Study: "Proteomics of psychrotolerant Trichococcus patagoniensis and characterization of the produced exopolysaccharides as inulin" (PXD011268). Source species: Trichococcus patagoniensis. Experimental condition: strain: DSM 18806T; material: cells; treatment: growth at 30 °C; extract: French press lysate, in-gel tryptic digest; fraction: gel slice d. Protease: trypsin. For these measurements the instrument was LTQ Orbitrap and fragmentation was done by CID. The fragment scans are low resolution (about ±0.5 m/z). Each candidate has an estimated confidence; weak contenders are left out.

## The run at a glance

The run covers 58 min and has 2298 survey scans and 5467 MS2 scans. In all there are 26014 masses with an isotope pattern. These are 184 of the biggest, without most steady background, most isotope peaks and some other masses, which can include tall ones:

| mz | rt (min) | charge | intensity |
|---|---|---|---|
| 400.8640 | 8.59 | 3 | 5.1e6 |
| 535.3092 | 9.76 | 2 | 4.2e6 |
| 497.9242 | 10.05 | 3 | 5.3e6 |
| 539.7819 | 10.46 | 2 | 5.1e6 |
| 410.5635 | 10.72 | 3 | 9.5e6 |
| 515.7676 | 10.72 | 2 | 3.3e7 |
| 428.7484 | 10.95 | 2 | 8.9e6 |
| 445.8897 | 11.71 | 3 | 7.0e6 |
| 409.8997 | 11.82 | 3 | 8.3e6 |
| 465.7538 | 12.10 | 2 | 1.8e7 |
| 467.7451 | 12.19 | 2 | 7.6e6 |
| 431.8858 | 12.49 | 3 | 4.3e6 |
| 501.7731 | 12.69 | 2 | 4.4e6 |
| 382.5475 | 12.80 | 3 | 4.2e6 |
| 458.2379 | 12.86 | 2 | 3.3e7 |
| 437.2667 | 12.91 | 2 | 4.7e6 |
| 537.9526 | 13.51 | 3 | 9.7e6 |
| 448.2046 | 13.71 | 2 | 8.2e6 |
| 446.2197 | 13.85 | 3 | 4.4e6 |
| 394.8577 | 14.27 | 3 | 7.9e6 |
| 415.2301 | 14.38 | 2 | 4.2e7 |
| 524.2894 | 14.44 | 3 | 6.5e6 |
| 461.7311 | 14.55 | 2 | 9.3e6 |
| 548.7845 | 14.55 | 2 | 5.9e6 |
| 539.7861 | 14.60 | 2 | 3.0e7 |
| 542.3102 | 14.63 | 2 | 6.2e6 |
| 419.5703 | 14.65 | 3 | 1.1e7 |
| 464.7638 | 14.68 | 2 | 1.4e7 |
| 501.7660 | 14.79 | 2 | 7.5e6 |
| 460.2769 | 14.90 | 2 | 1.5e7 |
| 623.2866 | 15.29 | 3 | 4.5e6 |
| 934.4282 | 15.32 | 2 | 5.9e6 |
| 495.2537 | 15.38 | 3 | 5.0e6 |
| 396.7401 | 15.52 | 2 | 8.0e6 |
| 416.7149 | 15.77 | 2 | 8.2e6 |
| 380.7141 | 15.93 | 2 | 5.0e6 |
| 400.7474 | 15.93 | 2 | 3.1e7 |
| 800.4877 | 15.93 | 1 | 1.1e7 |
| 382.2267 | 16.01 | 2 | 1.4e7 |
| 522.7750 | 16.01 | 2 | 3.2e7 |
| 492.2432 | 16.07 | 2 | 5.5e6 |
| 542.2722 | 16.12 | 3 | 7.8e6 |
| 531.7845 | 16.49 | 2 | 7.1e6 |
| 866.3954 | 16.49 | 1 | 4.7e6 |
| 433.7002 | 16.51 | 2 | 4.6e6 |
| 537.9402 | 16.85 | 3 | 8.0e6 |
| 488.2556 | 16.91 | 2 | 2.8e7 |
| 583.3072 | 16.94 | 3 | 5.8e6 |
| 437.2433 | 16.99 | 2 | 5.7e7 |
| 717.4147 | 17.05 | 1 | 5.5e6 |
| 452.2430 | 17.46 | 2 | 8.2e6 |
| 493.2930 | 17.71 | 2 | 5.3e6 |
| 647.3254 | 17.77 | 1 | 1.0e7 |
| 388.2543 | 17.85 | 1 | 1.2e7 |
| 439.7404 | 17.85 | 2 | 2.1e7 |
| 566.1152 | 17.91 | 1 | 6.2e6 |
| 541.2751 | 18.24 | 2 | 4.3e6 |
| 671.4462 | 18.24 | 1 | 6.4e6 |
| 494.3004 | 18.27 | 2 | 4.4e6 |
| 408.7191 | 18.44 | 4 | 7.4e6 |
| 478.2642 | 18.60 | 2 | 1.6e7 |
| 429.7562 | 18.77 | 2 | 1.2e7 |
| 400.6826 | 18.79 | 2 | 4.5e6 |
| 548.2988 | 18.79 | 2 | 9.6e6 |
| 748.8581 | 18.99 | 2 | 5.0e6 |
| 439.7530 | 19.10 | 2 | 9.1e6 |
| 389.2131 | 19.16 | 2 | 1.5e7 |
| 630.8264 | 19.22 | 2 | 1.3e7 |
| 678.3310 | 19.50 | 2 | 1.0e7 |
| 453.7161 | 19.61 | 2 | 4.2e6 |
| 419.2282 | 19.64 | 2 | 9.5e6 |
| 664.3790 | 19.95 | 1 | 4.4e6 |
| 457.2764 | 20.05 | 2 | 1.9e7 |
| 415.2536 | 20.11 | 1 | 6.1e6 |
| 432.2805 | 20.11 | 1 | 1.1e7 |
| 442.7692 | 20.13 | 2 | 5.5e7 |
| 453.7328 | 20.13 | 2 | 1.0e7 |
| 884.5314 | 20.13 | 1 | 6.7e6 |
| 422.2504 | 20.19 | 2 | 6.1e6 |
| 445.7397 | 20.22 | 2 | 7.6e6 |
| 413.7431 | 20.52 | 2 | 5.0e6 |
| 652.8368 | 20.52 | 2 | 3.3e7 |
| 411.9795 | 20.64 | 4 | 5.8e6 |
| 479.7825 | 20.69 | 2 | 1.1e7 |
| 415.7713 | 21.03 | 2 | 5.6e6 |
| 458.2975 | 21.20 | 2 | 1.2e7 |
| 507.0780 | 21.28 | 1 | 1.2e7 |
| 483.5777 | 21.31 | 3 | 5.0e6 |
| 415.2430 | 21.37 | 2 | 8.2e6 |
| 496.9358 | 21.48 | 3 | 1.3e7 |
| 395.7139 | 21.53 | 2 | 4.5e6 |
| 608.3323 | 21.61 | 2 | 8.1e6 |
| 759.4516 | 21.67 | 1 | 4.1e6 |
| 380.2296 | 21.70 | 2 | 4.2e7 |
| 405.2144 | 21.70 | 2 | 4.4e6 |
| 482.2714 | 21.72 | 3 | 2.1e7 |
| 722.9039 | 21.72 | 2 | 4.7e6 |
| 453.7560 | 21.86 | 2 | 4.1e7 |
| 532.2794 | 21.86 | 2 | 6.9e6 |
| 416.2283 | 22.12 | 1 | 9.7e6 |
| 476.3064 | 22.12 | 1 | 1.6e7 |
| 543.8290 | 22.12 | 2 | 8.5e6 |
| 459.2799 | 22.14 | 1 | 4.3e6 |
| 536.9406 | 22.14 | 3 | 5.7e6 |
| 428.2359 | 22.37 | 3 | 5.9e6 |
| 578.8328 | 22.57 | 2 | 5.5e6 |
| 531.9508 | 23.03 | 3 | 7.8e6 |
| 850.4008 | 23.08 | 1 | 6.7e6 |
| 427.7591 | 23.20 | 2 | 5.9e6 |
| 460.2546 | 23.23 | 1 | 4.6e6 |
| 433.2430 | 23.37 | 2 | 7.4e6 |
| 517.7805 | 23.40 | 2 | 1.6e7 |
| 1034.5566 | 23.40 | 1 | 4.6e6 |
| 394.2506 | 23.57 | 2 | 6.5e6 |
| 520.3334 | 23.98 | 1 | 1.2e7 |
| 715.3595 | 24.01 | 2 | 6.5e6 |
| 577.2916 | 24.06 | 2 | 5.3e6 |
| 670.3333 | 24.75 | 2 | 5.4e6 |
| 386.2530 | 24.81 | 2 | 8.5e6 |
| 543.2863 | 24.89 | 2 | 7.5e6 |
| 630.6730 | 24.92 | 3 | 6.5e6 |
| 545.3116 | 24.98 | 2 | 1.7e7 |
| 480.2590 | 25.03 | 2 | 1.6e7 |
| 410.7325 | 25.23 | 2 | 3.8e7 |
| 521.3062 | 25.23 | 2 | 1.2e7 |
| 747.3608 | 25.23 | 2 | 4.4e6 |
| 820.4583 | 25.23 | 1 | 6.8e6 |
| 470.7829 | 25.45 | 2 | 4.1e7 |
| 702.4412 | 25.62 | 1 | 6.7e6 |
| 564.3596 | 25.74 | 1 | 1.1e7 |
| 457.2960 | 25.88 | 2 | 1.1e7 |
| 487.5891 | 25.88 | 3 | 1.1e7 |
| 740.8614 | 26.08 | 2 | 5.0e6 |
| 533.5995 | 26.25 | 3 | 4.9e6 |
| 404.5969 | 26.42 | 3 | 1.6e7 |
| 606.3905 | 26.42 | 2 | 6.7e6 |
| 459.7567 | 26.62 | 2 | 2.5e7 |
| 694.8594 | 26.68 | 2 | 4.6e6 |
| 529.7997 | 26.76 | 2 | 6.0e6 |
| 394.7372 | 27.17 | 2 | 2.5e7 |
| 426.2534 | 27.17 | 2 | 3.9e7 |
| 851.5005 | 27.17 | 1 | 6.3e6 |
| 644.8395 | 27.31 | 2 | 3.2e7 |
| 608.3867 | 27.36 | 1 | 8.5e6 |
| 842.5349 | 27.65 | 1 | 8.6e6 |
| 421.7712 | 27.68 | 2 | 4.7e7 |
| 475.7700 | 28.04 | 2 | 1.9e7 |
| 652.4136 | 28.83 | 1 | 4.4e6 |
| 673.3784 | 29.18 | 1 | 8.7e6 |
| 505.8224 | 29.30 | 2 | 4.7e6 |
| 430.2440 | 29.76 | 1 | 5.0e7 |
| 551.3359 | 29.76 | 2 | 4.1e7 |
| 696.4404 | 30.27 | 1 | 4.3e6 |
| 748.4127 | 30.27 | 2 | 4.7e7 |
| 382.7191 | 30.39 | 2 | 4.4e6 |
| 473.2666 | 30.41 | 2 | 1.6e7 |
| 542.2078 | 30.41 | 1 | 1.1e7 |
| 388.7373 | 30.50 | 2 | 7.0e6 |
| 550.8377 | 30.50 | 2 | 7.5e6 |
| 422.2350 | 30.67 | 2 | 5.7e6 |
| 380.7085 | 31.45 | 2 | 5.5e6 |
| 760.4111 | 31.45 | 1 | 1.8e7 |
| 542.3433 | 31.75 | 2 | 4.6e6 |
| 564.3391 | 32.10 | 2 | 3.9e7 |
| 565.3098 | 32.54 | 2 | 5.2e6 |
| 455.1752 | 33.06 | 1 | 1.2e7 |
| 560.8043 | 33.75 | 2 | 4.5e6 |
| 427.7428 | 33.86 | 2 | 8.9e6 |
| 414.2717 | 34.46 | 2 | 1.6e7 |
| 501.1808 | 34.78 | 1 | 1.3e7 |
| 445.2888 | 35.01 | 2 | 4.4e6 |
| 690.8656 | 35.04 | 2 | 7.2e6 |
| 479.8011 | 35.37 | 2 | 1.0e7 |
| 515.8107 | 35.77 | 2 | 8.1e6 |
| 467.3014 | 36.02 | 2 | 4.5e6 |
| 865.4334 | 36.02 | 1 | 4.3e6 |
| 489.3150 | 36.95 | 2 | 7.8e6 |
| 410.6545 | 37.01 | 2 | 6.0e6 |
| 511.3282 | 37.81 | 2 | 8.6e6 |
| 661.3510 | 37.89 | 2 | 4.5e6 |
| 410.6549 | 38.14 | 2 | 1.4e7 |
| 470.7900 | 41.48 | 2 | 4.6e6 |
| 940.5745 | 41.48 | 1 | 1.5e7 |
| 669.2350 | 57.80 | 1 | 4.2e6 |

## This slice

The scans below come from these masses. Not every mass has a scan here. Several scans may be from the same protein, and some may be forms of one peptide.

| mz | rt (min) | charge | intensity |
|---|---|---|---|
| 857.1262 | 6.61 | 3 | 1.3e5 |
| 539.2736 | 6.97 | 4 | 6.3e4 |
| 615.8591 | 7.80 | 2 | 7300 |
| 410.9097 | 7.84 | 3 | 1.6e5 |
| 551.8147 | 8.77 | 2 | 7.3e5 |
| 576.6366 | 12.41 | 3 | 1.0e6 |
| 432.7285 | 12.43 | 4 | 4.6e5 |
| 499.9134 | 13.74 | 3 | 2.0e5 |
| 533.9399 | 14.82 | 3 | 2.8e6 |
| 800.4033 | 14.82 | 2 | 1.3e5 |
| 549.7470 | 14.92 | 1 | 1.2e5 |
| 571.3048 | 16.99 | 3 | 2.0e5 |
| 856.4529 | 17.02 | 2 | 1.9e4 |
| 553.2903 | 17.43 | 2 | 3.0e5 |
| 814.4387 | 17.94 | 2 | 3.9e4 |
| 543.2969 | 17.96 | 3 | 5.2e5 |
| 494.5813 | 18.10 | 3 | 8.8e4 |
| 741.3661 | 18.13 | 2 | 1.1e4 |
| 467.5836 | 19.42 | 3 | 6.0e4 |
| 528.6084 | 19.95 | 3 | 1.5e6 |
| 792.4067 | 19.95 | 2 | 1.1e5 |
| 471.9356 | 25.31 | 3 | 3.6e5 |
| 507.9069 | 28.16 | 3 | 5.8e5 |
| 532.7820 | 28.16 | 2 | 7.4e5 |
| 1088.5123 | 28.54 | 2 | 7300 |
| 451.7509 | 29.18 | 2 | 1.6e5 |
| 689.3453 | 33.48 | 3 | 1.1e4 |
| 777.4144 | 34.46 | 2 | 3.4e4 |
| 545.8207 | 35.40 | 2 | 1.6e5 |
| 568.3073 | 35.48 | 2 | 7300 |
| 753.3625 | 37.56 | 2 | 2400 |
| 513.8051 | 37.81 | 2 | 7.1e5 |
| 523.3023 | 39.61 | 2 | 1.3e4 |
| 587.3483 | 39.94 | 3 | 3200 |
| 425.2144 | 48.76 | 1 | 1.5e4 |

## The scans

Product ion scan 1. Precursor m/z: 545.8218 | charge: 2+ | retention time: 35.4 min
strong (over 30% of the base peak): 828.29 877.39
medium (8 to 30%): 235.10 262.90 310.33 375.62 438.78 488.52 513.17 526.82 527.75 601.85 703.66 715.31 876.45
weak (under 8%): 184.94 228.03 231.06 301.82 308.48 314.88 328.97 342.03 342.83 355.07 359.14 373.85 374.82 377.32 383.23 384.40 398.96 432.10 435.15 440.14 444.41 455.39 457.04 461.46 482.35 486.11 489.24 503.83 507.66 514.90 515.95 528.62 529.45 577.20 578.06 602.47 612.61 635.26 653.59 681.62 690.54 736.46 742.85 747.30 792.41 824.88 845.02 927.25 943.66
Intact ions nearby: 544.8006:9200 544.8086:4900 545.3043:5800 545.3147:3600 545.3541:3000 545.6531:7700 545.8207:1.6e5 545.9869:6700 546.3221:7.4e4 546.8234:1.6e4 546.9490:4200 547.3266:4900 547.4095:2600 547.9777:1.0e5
Rank 1: YVILPQMVK, confident
Protein: Putative glutamine transport system permease protein (C8U37_11426, A0A2T5IHI3)
What each peak is: y7 828.29 | b2 262.90 | y6 715.31 | a2 235.10 | y5 601.85 | y2-H2O 228.03 | b4 489.24

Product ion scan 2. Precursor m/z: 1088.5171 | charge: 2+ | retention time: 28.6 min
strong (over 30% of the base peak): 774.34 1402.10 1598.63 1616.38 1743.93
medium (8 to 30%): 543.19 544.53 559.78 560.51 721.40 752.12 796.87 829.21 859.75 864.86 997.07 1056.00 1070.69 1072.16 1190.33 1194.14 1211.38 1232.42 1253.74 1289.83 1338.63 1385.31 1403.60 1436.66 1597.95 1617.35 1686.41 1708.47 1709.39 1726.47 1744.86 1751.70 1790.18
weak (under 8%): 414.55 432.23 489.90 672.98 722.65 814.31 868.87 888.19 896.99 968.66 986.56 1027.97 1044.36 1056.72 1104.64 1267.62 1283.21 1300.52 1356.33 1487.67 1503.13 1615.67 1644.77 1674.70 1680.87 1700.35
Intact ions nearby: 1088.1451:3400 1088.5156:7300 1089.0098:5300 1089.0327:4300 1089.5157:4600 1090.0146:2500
Rank 1: M(+15.99)DVQSYM(+15.99)STDLVTIQPSTK, fairly confident
Protein: Acetoin utilization protein AcuB (C8U37_106104, A0A2T5IMC1)
What each peak is: b14 1616.38 | y7 774.34 | b12 1402.10 | b14-H2O 1598.63 | b14 isotope 1617.35 | y5-NH3 543.19 | y15 1686.41 | b15-H2O 1726.47 | b10 1190.33 | y13 1436.66 | b12-NH3 1385.31 | y6 672.98 | y4 432.23 | b4 489.90 | y9 986.56

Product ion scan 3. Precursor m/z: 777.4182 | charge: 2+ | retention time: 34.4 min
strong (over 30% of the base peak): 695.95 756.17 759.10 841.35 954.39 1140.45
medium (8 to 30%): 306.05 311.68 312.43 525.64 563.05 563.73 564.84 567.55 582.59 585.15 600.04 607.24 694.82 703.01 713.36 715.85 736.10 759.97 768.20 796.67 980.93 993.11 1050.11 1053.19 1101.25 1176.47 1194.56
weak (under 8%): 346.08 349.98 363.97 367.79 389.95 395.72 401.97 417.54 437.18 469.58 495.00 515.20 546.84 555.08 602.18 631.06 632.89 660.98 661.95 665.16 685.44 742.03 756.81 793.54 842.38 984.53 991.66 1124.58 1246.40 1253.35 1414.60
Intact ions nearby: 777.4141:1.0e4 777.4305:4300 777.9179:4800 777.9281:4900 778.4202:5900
Rank 1: ENGISVLPVVEAGNR, confident
Protein: Acetoin utilization protein AcuB (C8U37_106104, A0A2T5IMC1)
What each peak is: y8 841.35 | y9 954.39 | y11 1140.45 | b6 600.04 | parent-H2O++ 768.20 | b7 713.36 | y3 346.08 | y8 isotope 842.38

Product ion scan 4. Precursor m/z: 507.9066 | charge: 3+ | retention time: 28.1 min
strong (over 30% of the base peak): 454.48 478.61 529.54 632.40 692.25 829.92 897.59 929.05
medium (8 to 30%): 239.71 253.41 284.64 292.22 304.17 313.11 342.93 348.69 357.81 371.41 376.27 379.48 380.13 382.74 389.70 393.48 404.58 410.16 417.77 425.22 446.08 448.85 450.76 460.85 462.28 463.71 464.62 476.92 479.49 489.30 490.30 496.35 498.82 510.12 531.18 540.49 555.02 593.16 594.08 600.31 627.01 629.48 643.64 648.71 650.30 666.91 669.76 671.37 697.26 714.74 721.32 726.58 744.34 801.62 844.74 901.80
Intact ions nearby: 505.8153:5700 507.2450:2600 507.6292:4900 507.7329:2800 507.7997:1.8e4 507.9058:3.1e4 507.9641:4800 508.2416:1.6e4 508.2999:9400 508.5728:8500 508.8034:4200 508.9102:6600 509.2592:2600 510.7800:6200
Rank 1: MVDLNAADVEAAM(+15.99)R, fairly confident
Protein: Large ribosomal subunit protein uL11 (rplK, A0A2T5IJA7)
What each peak is: b10++ 529.54 | y6 692.25 | y5 593.16 | y4-H2O 446.08 | y5 isotope 594.08

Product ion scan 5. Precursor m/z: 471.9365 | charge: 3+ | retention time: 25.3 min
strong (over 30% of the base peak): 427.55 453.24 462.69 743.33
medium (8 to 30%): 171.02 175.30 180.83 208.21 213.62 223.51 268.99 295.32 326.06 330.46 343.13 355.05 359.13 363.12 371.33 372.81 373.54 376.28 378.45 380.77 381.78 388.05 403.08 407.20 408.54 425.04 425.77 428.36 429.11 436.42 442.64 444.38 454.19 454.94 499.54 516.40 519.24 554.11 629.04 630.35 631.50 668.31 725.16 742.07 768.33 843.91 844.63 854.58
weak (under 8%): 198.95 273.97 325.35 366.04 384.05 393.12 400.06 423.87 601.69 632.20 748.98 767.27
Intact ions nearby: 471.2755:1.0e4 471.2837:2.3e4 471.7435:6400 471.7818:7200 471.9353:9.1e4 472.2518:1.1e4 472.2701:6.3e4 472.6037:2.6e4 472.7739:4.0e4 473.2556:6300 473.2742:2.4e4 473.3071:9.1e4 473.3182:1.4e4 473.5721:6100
Rank 1: not identified

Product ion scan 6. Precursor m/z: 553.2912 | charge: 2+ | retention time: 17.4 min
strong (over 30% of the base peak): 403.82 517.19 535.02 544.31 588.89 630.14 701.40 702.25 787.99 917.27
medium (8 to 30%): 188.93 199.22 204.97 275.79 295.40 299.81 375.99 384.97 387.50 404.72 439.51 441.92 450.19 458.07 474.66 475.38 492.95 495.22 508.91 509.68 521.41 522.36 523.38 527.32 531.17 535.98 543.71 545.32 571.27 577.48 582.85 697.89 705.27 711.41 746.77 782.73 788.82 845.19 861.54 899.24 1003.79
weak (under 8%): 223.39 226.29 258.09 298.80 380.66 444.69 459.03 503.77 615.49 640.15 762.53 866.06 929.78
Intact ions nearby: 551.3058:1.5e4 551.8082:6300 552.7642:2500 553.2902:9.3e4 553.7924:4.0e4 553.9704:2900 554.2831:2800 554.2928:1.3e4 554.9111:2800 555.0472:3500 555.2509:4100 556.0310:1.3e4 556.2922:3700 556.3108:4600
Rank 1: TSESALIQEK, confident
Protein: Uncharacterized protein DUF4230 (C8U37_11810, A0A2T5IEH3)
What each peak is: parent-H2O++ 544.31 | y8 917.27 | y4 517.19 | y3 403.82 | y6 701.40 | y5 630.14 | y7 787.99 | b6 588.89 | y3 isotope 404.72 | b5-H2O 458.07 | y7 isotope 788.82 | b2 188.93 | b3-H2O 299.81 | y2 275.79 | y8-H2O 899.24 | y2-H2O 258.09

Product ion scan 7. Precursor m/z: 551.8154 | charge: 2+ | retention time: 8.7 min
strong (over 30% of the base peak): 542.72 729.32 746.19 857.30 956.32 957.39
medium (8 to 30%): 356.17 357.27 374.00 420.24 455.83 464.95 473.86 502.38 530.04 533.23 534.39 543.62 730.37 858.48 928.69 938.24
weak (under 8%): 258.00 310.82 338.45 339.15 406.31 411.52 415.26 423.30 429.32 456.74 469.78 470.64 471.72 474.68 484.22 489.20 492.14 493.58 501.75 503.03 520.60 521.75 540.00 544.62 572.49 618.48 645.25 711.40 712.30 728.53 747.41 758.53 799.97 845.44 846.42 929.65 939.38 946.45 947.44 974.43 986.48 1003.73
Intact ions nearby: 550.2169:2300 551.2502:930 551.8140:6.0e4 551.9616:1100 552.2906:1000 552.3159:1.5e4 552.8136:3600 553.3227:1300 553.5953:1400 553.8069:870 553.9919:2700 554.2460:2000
Rank 1: VGTVTRDQVK, confident
Protein: Large ribosomal subunit protein uL11 (rplK, A0A2T5IJA7)
What each peak is: b9 956.32 | b7 729.32 | parent-H2O++ 542.72 | b9 isotope 957.39 | b8 857.30 | y6 746.19 | y9++ 502.38 | y8++ 473.86 | y3 374.00 | b8 isotope 858.48 | b4 357.27 | y3-H2O or b7-H2O++ 356.17 | b9-H2O 938.24 | b7 isotope 730.37 | y5 645.25 | y7 845.44 | b7-H2O 711.40 | y4 489.20 | y8 946.45 | b3 258.00 | y9-NH3 986.48 | y8 isotope 947.44 | y7 isotope 846.42 | b4-H2O 339.15

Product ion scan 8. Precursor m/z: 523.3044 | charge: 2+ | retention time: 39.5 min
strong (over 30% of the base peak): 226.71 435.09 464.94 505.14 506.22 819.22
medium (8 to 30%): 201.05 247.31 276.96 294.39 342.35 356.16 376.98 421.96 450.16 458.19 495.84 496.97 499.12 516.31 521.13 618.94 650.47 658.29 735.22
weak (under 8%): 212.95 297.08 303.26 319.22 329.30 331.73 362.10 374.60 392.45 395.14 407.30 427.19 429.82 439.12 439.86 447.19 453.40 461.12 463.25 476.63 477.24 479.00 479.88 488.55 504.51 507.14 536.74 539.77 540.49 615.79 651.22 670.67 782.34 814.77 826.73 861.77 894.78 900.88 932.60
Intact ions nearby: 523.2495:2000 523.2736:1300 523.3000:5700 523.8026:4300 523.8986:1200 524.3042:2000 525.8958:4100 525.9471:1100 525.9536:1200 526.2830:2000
Rank 1: no reliable match

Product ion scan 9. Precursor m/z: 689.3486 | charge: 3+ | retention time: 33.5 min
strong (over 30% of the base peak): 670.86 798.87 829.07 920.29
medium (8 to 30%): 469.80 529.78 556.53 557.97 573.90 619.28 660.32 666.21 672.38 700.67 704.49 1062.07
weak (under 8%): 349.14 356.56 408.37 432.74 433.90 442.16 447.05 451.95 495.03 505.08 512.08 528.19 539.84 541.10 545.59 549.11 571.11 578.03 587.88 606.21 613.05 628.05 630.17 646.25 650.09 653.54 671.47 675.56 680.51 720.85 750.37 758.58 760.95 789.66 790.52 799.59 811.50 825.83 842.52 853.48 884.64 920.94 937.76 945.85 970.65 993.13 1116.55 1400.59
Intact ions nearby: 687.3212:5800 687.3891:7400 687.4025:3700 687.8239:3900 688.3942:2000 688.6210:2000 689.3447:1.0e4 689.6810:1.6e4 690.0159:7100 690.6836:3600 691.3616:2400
Rank 1: ILSGVPVYPM(+15.99)SDM(+15.99)VEQLR, fairly confident
Protein: Redox-sensing transcriptional repressor Rex (rex, A0A2T5I8B5)
What each peak is: y13++ 798.87 | b8 829.07 | y16++ 920.29 | y11++ 700.67 | y10++ 619.28 | b7 666.21 | b5 469.80 | b15++ 825.83 | b5-H2O 451.95 | y8 993.13 | b6-H2O 549.11

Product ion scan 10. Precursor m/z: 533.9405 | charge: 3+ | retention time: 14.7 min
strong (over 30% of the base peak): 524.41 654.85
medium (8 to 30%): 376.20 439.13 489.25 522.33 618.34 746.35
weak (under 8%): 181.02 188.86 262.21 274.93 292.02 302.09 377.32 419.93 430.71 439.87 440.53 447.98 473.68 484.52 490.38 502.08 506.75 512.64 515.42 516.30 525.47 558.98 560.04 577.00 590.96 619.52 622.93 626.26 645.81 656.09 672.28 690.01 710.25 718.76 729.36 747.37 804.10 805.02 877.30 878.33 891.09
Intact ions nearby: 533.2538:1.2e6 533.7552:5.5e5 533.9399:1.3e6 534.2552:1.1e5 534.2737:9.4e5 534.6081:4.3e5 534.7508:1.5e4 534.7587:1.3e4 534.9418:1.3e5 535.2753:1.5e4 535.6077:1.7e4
Rank 1: YQGAAM(+15.99)TTVDKSALK, fairly confident
Protein: Formate/nitrite transporter FocA (FNT family) (C8U37_101174, A0A2T5IR80)
What each peak is: y13++ 654.85 | b2 292.02 | y11++ 590.96

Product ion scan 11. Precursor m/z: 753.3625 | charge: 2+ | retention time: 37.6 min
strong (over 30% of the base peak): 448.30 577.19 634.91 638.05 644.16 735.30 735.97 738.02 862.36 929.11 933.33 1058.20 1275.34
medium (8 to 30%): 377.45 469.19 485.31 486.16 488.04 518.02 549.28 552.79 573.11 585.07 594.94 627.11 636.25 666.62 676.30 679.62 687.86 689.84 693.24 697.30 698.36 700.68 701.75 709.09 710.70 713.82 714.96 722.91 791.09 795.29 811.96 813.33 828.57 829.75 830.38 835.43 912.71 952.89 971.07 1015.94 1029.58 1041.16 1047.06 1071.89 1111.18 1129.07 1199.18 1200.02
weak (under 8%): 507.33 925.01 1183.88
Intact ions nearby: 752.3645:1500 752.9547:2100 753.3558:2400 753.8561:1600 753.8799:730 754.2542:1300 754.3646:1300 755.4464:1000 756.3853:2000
Rank 1: MVDLNAADVEAAMR, confident
Protein: Large ribosomal subunit protein uL11 (rplK, A0A2T5IJA7)
What each peak is: y9 933.33 | y8 862.36 | y12 1275.34 | b10 1058.20 | b6 644.16 | y5 577.19 | y12++ 638.05 | b9 929.11 | y4 448.30 | b6-NH3 627.11 | y6 676.30 | y13++ 687.86 | y7 791.09 | b8 830.38 | b5 573.11 | b7-H2O 697.30

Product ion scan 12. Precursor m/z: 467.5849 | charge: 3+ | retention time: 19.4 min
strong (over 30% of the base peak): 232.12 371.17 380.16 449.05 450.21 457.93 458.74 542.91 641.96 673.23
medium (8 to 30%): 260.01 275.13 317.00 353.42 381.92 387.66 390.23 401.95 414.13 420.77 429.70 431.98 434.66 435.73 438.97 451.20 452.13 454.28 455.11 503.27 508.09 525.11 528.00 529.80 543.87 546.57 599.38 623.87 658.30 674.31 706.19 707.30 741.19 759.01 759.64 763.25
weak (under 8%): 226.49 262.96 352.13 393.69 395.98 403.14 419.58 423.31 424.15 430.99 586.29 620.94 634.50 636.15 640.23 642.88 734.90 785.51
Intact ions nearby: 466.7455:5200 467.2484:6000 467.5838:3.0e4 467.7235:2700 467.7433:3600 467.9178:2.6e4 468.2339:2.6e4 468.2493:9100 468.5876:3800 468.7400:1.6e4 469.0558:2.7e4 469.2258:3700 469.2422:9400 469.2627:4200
Rank 1: AAAESIVPNTTGAAK, leaning
Protein: Glyceraldehyde-3-phosphate dehydrogenase (C8U37_105161, A0A2T5IN64), if the peptide is right
What each peak is: y8++ 380.16 | b7 641.96 | b6 542.91 | y9++ or b5 429.70 | y8 759.01 | b11++ 528.00 | b6 isotope 543.87 | b7 isotope 642.88

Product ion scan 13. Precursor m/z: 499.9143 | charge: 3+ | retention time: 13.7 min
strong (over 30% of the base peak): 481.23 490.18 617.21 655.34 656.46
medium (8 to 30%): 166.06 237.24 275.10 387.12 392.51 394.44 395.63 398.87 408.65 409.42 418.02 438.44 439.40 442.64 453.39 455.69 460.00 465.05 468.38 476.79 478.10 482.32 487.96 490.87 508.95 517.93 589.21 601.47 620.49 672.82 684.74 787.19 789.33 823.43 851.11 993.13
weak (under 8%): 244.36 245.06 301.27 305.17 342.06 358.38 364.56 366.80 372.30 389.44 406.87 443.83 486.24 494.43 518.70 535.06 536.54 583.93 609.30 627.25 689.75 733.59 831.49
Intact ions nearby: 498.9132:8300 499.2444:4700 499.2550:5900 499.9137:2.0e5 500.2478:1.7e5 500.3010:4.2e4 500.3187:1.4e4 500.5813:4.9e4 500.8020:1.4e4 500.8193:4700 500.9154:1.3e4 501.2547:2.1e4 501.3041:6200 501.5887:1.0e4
Rank 1: YTESGAVGM(+15.99)VPDKK, fairly confident
Protein: FMN dependent NADH:quinone oxidoreductase (azoR, A0A2T5IME2)
What each peak is: y12++ 617.21 | b4 481.23 | a2 237.24 | y2 275.10 | b6 609.30 | y4++ 244.36 | y3-H2O 372.30

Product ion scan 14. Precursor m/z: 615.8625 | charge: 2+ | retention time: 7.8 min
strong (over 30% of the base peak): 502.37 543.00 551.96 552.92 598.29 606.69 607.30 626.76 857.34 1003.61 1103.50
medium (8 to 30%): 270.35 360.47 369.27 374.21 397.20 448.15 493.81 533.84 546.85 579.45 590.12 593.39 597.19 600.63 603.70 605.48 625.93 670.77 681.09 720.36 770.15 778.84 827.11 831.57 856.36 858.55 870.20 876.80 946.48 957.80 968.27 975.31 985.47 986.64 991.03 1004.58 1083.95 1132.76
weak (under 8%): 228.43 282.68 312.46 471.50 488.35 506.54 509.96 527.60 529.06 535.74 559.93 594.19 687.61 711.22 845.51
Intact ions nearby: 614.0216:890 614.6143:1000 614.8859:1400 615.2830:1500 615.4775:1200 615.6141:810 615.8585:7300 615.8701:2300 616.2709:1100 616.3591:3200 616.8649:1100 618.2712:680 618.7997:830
Against scan 7, this peptide measures about 128.09 Da heavier. The peaks in common include that scan's y3, y7, y8 and y9++. Shifted by that mass: scan 7's b7 to 857.34 (b8 here), b8 to 985.47 (b9 here).
Rank 1: KVGTVTRDQVK, confident
Protein: Large ribosomal subunit protein uL11 (rplK, A0A2T5IJA7)
What each peak is: y10++ 551.96 | parent-H2O++ 606.69 | b10++ or y10-H2O++ 543.00 | b8 857.34 | y9++ 502.37 | y9 1003.61 | y8 946.48 | y3 374.21 | b9 985.47 | y9 isotope 1004.58 | y7 845.51

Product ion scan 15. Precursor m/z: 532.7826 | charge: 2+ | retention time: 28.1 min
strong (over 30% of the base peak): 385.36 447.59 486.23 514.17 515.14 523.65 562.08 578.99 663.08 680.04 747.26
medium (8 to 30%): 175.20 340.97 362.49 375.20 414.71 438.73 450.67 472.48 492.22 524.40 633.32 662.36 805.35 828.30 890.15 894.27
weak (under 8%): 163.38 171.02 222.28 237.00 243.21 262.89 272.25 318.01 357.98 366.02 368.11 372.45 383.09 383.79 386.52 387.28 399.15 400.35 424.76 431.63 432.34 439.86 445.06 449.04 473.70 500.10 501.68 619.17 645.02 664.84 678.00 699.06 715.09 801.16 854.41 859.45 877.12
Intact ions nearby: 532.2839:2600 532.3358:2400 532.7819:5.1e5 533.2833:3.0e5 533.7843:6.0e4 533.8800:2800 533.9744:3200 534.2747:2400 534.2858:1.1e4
Rank 1: GIM(+15.99)NFTPIR, confident
Protein: Redox-sensing transcriptional repressor Rex (rex, A0A2T5I8B5)
What each peak is: y7++ 447.59 | y4 486.23 | y3 385.36 | parent-H2O++ 523.65 | b5 578.99 | b6 680.04 | y6 747.26 | b5-NH3 562.08 | y7 894.27 | b8 890.15 | y5 633.32 | y7-H2O++ 438.73 | y1 175.20 | y3 isotope 386.52 | b3 318.01 | b2 171.02 | y3-NH3 368.11

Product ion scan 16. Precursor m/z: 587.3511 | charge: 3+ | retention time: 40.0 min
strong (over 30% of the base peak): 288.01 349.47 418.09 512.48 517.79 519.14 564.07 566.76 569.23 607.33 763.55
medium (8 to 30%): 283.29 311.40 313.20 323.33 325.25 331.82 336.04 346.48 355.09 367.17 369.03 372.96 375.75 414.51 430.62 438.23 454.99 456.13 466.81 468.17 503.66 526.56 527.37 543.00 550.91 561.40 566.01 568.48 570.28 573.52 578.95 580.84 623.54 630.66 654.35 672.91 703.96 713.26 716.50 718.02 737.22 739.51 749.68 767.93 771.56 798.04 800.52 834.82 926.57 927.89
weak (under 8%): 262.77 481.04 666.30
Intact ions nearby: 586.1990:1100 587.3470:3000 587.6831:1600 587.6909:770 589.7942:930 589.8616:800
Rank 1: SFTFITKTPPAPVLLK, fairly confident
Protein: Large ribosomal subunit protein uL11 (rplK, A0A2T5IJA7)
What each peak is: y5 569.23 | y8++ 418.09 | b9++ 512.48 | y14++ 763.55 | y5 isotope 570.28 | y13++ 713.26 | b3 336.04 | b8 926.57

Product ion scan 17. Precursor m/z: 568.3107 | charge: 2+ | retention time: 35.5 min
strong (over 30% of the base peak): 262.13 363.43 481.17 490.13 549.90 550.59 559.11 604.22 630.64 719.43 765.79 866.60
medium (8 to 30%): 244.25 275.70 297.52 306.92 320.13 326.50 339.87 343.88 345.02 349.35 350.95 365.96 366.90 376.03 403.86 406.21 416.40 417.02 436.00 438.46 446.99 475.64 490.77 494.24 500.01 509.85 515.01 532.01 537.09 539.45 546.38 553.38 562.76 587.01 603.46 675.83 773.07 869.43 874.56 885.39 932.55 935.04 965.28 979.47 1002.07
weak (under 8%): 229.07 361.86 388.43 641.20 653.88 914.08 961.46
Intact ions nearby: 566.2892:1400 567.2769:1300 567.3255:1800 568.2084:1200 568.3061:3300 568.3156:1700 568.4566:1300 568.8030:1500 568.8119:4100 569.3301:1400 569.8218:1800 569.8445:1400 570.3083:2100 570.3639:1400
Rank 1: GVLFDQLTSR, confident
Protein: FMN dependent NADH:quinone oxidoreductase (azoR, A0A2T5IME2)
What each peak is: parent-H2O++ 559.11 | y2 262.13 | y6 719.43 | y7 866.60 | y8++ 490.13 | y3 363.43 | y5 604.22 | y2-H2O 244.25 | y8 979.47 | b8 874.56

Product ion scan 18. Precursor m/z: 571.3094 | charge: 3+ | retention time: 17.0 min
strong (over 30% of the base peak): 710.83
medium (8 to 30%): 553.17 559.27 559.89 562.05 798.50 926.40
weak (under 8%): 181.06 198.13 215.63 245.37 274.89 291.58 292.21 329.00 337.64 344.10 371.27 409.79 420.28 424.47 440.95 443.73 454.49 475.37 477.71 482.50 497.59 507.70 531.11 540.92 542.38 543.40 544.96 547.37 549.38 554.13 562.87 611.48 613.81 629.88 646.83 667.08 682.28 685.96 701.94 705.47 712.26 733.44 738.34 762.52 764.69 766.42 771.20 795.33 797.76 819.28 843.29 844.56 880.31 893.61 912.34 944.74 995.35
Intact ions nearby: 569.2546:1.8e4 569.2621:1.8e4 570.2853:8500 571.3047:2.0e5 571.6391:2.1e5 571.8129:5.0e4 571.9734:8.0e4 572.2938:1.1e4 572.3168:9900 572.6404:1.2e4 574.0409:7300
Rank 1: YQGAAMTTVDKSALKK, fairly confident
Protein: Formate/nitrite transporter FocA (FNT family) (C8U37_101174, A0A2T5IR80)
What each peak is: y14++ 710.83 | b2 292.21 | y11++ 611.48

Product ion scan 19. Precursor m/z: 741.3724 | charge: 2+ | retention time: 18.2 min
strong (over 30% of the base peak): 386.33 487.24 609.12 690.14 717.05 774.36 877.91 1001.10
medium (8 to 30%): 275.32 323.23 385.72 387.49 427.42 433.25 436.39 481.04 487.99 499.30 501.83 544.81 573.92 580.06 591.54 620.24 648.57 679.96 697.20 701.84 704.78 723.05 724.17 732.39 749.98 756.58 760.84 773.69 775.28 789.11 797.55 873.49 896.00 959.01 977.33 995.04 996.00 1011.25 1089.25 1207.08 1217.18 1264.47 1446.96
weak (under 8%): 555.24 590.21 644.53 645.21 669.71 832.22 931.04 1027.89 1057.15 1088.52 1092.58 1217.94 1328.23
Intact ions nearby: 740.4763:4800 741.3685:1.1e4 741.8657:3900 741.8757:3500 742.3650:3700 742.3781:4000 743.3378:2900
Rank 1: YTESGAVGMVPDKK, confident
Protein: FMN dependent NADH:quinone oxidoreductase (azoR, A0A2T5IME2)
What each peak is: y12++ or b6 609.12 | y7 774.36 | y10 1001.10 | y6 717.05 | y4 487.24 | b9-H2O 877.91 | b10 995.04 | b9 896.00 | b12 1207.08 | y12 1217.18 | b10 isotope 996.00 | b4 481.04

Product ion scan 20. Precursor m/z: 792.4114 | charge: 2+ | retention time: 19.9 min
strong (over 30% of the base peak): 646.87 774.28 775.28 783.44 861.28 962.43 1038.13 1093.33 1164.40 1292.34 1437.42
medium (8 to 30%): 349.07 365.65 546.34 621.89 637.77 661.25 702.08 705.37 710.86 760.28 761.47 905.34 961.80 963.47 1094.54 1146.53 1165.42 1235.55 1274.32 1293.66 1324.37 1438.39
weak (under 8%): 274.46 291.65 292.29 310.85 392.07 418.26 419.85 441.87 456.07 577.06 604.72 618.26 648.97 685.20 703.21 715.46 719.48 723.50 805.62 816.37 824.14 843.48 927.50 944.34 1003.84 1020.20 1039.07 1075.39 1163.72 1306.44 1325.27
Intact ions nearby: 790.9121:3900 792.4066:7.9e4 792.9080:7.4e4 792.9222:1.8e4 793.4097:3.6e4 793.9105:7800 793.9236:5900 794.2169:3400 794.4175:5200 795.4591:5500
Rank 1: YQGAAMTTVDKSALK, confident
Protein: Formate/nitrite transporter FocA (FNT family) (C8U37_101174, A0A2T5IR80)
What each peak is: y13 1292.34 | y13++ 646.87 | y11 1164.40 | y10 1093.33 | y9 962.43 | parent-H2O++ 783.44 | b14 1437.42 | b10 1038.13 | y8 861.28 | y5 546.34 | y14++ 710.86 | y11 isotope 1165.42 | b13 1324.37 | y13-H2O 1274.32 | y7 760.28 | y11-H2O 1146.53 | y9 isotope 963.47 | y6 661.25 | b9-H2O 905.34 | b3 349.07 | y13-H2O++ 637.77 | y12 1235.55 | b14 isotope 1438.39 | b6 621.89 | y4 418.26 | y8-H2O 843.48 | b13-H2O 1306.44 | b10-H2O 1020.20 | b4 419.85 | y9-H2O 944.34 | y10-H2O 1075.39 | b13 isotope 1325.27 | b10 isotope 1039.07 | b8 824.14 | a4 392.07

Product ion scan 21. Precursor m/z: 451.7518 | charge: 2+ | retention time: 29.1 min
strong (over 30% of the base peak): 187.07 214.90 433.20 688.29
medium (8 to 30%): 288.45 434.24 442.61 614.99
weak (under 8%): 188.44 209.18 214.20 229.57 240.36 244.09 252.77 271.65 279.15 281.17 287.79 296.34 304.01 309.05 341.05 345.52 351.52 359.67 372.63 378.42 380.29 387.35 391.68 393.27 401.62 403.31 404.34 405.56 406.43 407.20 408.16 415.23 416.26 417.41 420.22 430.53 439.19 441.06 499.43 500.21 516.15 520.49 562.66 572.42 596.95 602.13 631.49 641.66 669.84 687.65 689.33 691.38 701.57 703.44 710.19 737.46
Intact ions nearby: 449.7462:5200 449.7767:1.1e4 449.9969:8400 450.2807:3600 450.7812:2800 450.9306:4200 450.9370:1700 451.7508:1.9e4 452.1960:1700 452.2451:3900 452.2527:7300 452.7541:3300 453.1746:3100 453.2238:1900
Rank 1: TLGDLDLR, confident
Protein: Trk system potassium uptake protein TrkA (C8U37_11844, A0A2T5IEH2)
What each peak is: y6 688.29 | a2 187.07 | b2 214.90 | b6 614.99 | parent-H2O++ 442.61 | y4 516.15 | y6 isotope 689.33 | b7-H2O 710.19

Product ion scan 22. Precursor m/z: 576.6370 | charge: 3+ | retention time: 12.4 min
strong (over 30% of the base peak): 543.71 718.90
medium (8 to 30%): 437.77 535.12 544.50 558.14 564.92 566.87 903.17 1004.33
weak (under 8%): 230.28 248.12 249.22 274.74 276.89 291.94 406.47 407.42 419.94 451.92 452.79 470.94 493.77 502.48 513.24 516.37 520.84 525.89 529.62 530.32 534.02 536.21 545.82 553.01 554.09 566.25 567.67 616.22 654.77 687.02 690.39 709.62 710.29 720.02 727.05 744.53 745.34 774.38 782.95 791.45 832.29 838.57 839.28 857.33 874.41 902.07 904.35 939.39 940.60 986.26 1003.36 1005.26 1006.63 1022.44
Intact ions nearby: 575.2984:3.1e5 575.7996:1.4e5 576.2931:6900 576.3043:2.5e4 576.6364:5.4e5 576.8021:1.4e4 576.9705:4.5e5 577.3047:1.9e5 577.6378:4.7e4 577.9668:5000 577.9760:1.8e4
Relative to scan 10, this peptide measures about 128.09 Da heavier. The peaks in common include scan 10's b2. Moved by the same mass, divided by the ion's charge: that scan's y11++ to 654.77 (y12++ here), y13++ to 718.90 (y14++ here).
Rank 1: YQGAAM(+15.99)TTVDKSALKK, confident
Protein: Formate/nitrite transporter FocA (FNT family) (C8U37_101174, A0A2T5IR80)
What each peak is: y14++ 718.90 | b2 291.94 | y12++ 654.77 | y13++ 690.39 | b9 939.39

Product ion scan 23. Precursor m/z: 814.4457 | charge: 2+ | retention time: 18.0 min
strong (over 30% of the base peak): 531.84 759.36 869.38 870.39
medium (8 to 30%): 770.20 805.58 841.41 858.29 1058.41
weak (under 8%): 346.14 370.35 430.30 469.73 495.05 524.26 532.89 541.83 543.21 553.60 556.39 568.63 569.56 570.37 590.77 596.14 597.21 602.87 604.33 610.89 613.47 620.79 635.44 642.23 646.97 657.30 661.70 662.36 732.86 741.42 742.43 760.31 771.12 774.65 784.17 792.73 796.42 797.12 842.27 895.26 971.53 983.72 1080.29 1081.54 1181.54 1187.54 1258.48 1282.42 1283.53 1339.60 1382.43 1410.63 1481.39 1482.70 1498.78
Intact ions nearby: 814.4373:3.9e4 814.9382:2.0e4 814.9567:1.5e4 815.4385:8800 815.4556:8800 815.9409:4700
Rank 1: ARAAAESIVPNTTGAAK, confident
Protein: Glyceraldehyde-3-phosphate dehydrogenase (C8U37_105161, A0A2T5IN64)
What each peak is: b9 869.38 | b11-H2O++ 531.84 | y8 759.36 | b9 isotope 870.39 | y9-NH3 or a9 841.41 | b8 770.20 | y9 858.29 | y11 1058.41 | parent-H2O++ 805.58 | y8 isotope 760.31 | b15 1410.63 | y4 346.14 | b6 570.37 | b13 1282.42 | y7 662.36 | b13 isotope 1283.53 | y12 1187.54 | b11 1080.29 | b14 1339.60 | y13 1258.48 | b7 657.30 | y10 971.53 | b12 1181.54

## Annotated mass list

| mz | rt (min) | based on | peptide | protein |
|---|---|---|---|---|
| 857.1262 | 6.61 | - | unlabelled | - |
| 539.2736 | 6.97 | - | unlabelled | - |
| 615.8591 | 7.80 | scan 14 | KVGTVTRDQVK | rplK |
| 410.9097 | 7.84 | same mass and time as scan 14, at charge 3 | KVGTVTRDQVK | rplK |
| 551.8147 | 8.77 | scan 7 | VGTVTRDQVK | rplK |
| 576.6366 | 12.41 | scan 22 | YQGAAM(+15.99)TTVDKSALKK | Formate/nitrite transporter FocA (FNT family) (A0A2T5IR80) |
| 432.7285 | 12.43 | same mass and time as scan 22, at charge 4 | YQGAAM(+15.99)TTVDKSALKK | Formate/nitrite transporter FocA (FNT family) (A0A2T5IR80) |
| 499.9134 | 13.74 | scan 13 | YTESGAVGM(+15.99)VPDKK | azoR |
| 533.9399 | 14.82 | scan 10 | YQGAAM(+15.99)TTVDKSALK | Formate/nitrite transporter FocA (FNT family) (A0A2T5IR80) |
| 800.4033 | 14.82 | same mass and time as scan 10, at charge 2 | YQGAAM(+15.99)TTVDKSALK | Formate/nitrite transporter FocA (FNT family) (A0A2T5IR80) |
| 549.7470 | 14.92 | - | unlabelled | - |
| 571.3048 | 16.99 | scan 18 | YQGAAMTTVDKSALKK | Formate/nitrite transporter FocA (FNT family) (A0A2T5IR80) |
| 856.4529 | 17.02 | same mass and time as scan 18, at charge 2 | YQGAAMTTVDKSALKK | Formate/nitrite transporter FocA (FNT family) (A0A2T5IR80) |
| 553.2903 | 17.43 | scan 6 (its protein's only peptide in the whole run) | TSESALIQEK | Uncharacterized protein DUF4230 (A0A2T5IEH3) (rests on one peptide) |
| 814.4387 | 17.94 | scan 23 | ARAAAESIVPNTTGAAK | Glyceraldehyde-3-phosphate dehydrogenase (A0A2T5IN64) |
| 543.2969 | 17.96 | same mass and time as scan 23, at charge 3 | ARAAAESIVPNTTGAAK | Glyceraldehyde-3-phosphate dehydrogenase (A0A2T5IN64) |
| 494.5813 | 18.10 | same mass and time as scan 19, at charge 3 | YTESGAVGMVPDKK | azoR |
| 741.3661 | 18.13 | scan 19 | YTESGAVGMVPDKK | azoR |
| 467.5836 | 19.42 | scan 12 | AAAESIVPNTTGAAK (uncertain) | Glyceraldehyde-3-phosphate dehydrogenase (A0A2T5IN64), if the peptide is right |
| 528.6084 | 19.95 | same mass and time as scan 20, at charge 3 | YQGAAMTTVDKSALK | Formate/nitrite transporter FocA (FNT family) (A0A2T5IR80) |
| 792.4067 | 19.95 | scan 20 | YQGAAMTTVDKSALK | Formate/nitrite transporter FocA (FNT family) (A0A2T5IR80) |
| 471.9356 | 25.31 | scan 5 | unlabelled | - |
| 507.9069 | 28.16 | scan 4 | MVDLNAADVEAAM(+15.99)R | rplK |
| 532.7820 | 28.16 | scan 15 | GIM(+15.99)NFTPIR | rex |
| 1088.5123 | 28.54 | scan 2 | M(+15.99)DVQSYM(+15.99)STDLVTIQPSTK | Acetoin utilization protein AcuB (A0A2T5IMC1) |
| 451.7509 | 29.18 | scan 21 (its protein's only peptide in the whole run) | TLGDLDLR | Trk system potassium uptake protein TrkA (A0A2T5IEH2) (rests on one peptide) |
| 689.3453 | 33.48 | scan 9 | ILSGVPVYPM(+15.99)SDM(+15.99)VEQLR | rex |
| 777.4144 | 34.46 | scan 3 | ENGISVLPVVEAGNR | Acetoin utilization protein AcuB (A0A2T5IMC1) |
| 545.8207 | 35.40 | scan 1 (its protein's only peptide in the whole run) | YVILPQMVK | Putative glutamine transport system permease protein (A0A2T5IHI3) (rests on one peptide) |
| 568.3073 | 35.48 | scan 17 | GVLFDQLTSR | azoR |
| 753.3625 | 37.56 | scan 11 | MVDLNAADVEAAMR | rplK |
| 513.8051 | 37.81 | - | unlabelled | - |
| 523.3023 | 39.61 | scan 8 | unlabelled | - |
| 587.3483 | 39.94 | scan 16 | SFTFITKTPPAPVLLK | rplK |
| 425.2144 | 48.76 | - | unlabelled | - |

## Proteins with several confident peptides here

- Scans 2 and 3: 2 peptides of Acetoin utilization protein AcuB (C8U37_106104, A0A2T5IMC1). These scans cover residues 1-19 and 103-117 of its 217 residues.
- Scans 4, 7, 11, 14 and 16: 4 peptides of Large ribosomal subunit protein uL11 (rplK, A0A2T5IJA7). These scans cover residues 65-80, 96-106 and 113-126 of its 141 residues.
- Scans 9 and 15: 2 peptides of Redox-sensing transcriptional repressor Rex (rex, A0A2T5I8B5). These scans cover residues 125-142 and 172-180 of its 210 residues.
- Scans 10, 18, 20 and 22: 2 peptides of Formate/nitrite transporter FocA (FNT family) (C8U37_101174, A0A2T5IR80). These scans cover residues 5-20 of its 267 residues.
- Scans 13, 17 and 19: 2 peptides of FMN dependent NADH:quinone oxidoreductase (azoR, A0A2T5IME2). These scans cover residues 66-75 and 127-140 of its 206 residues.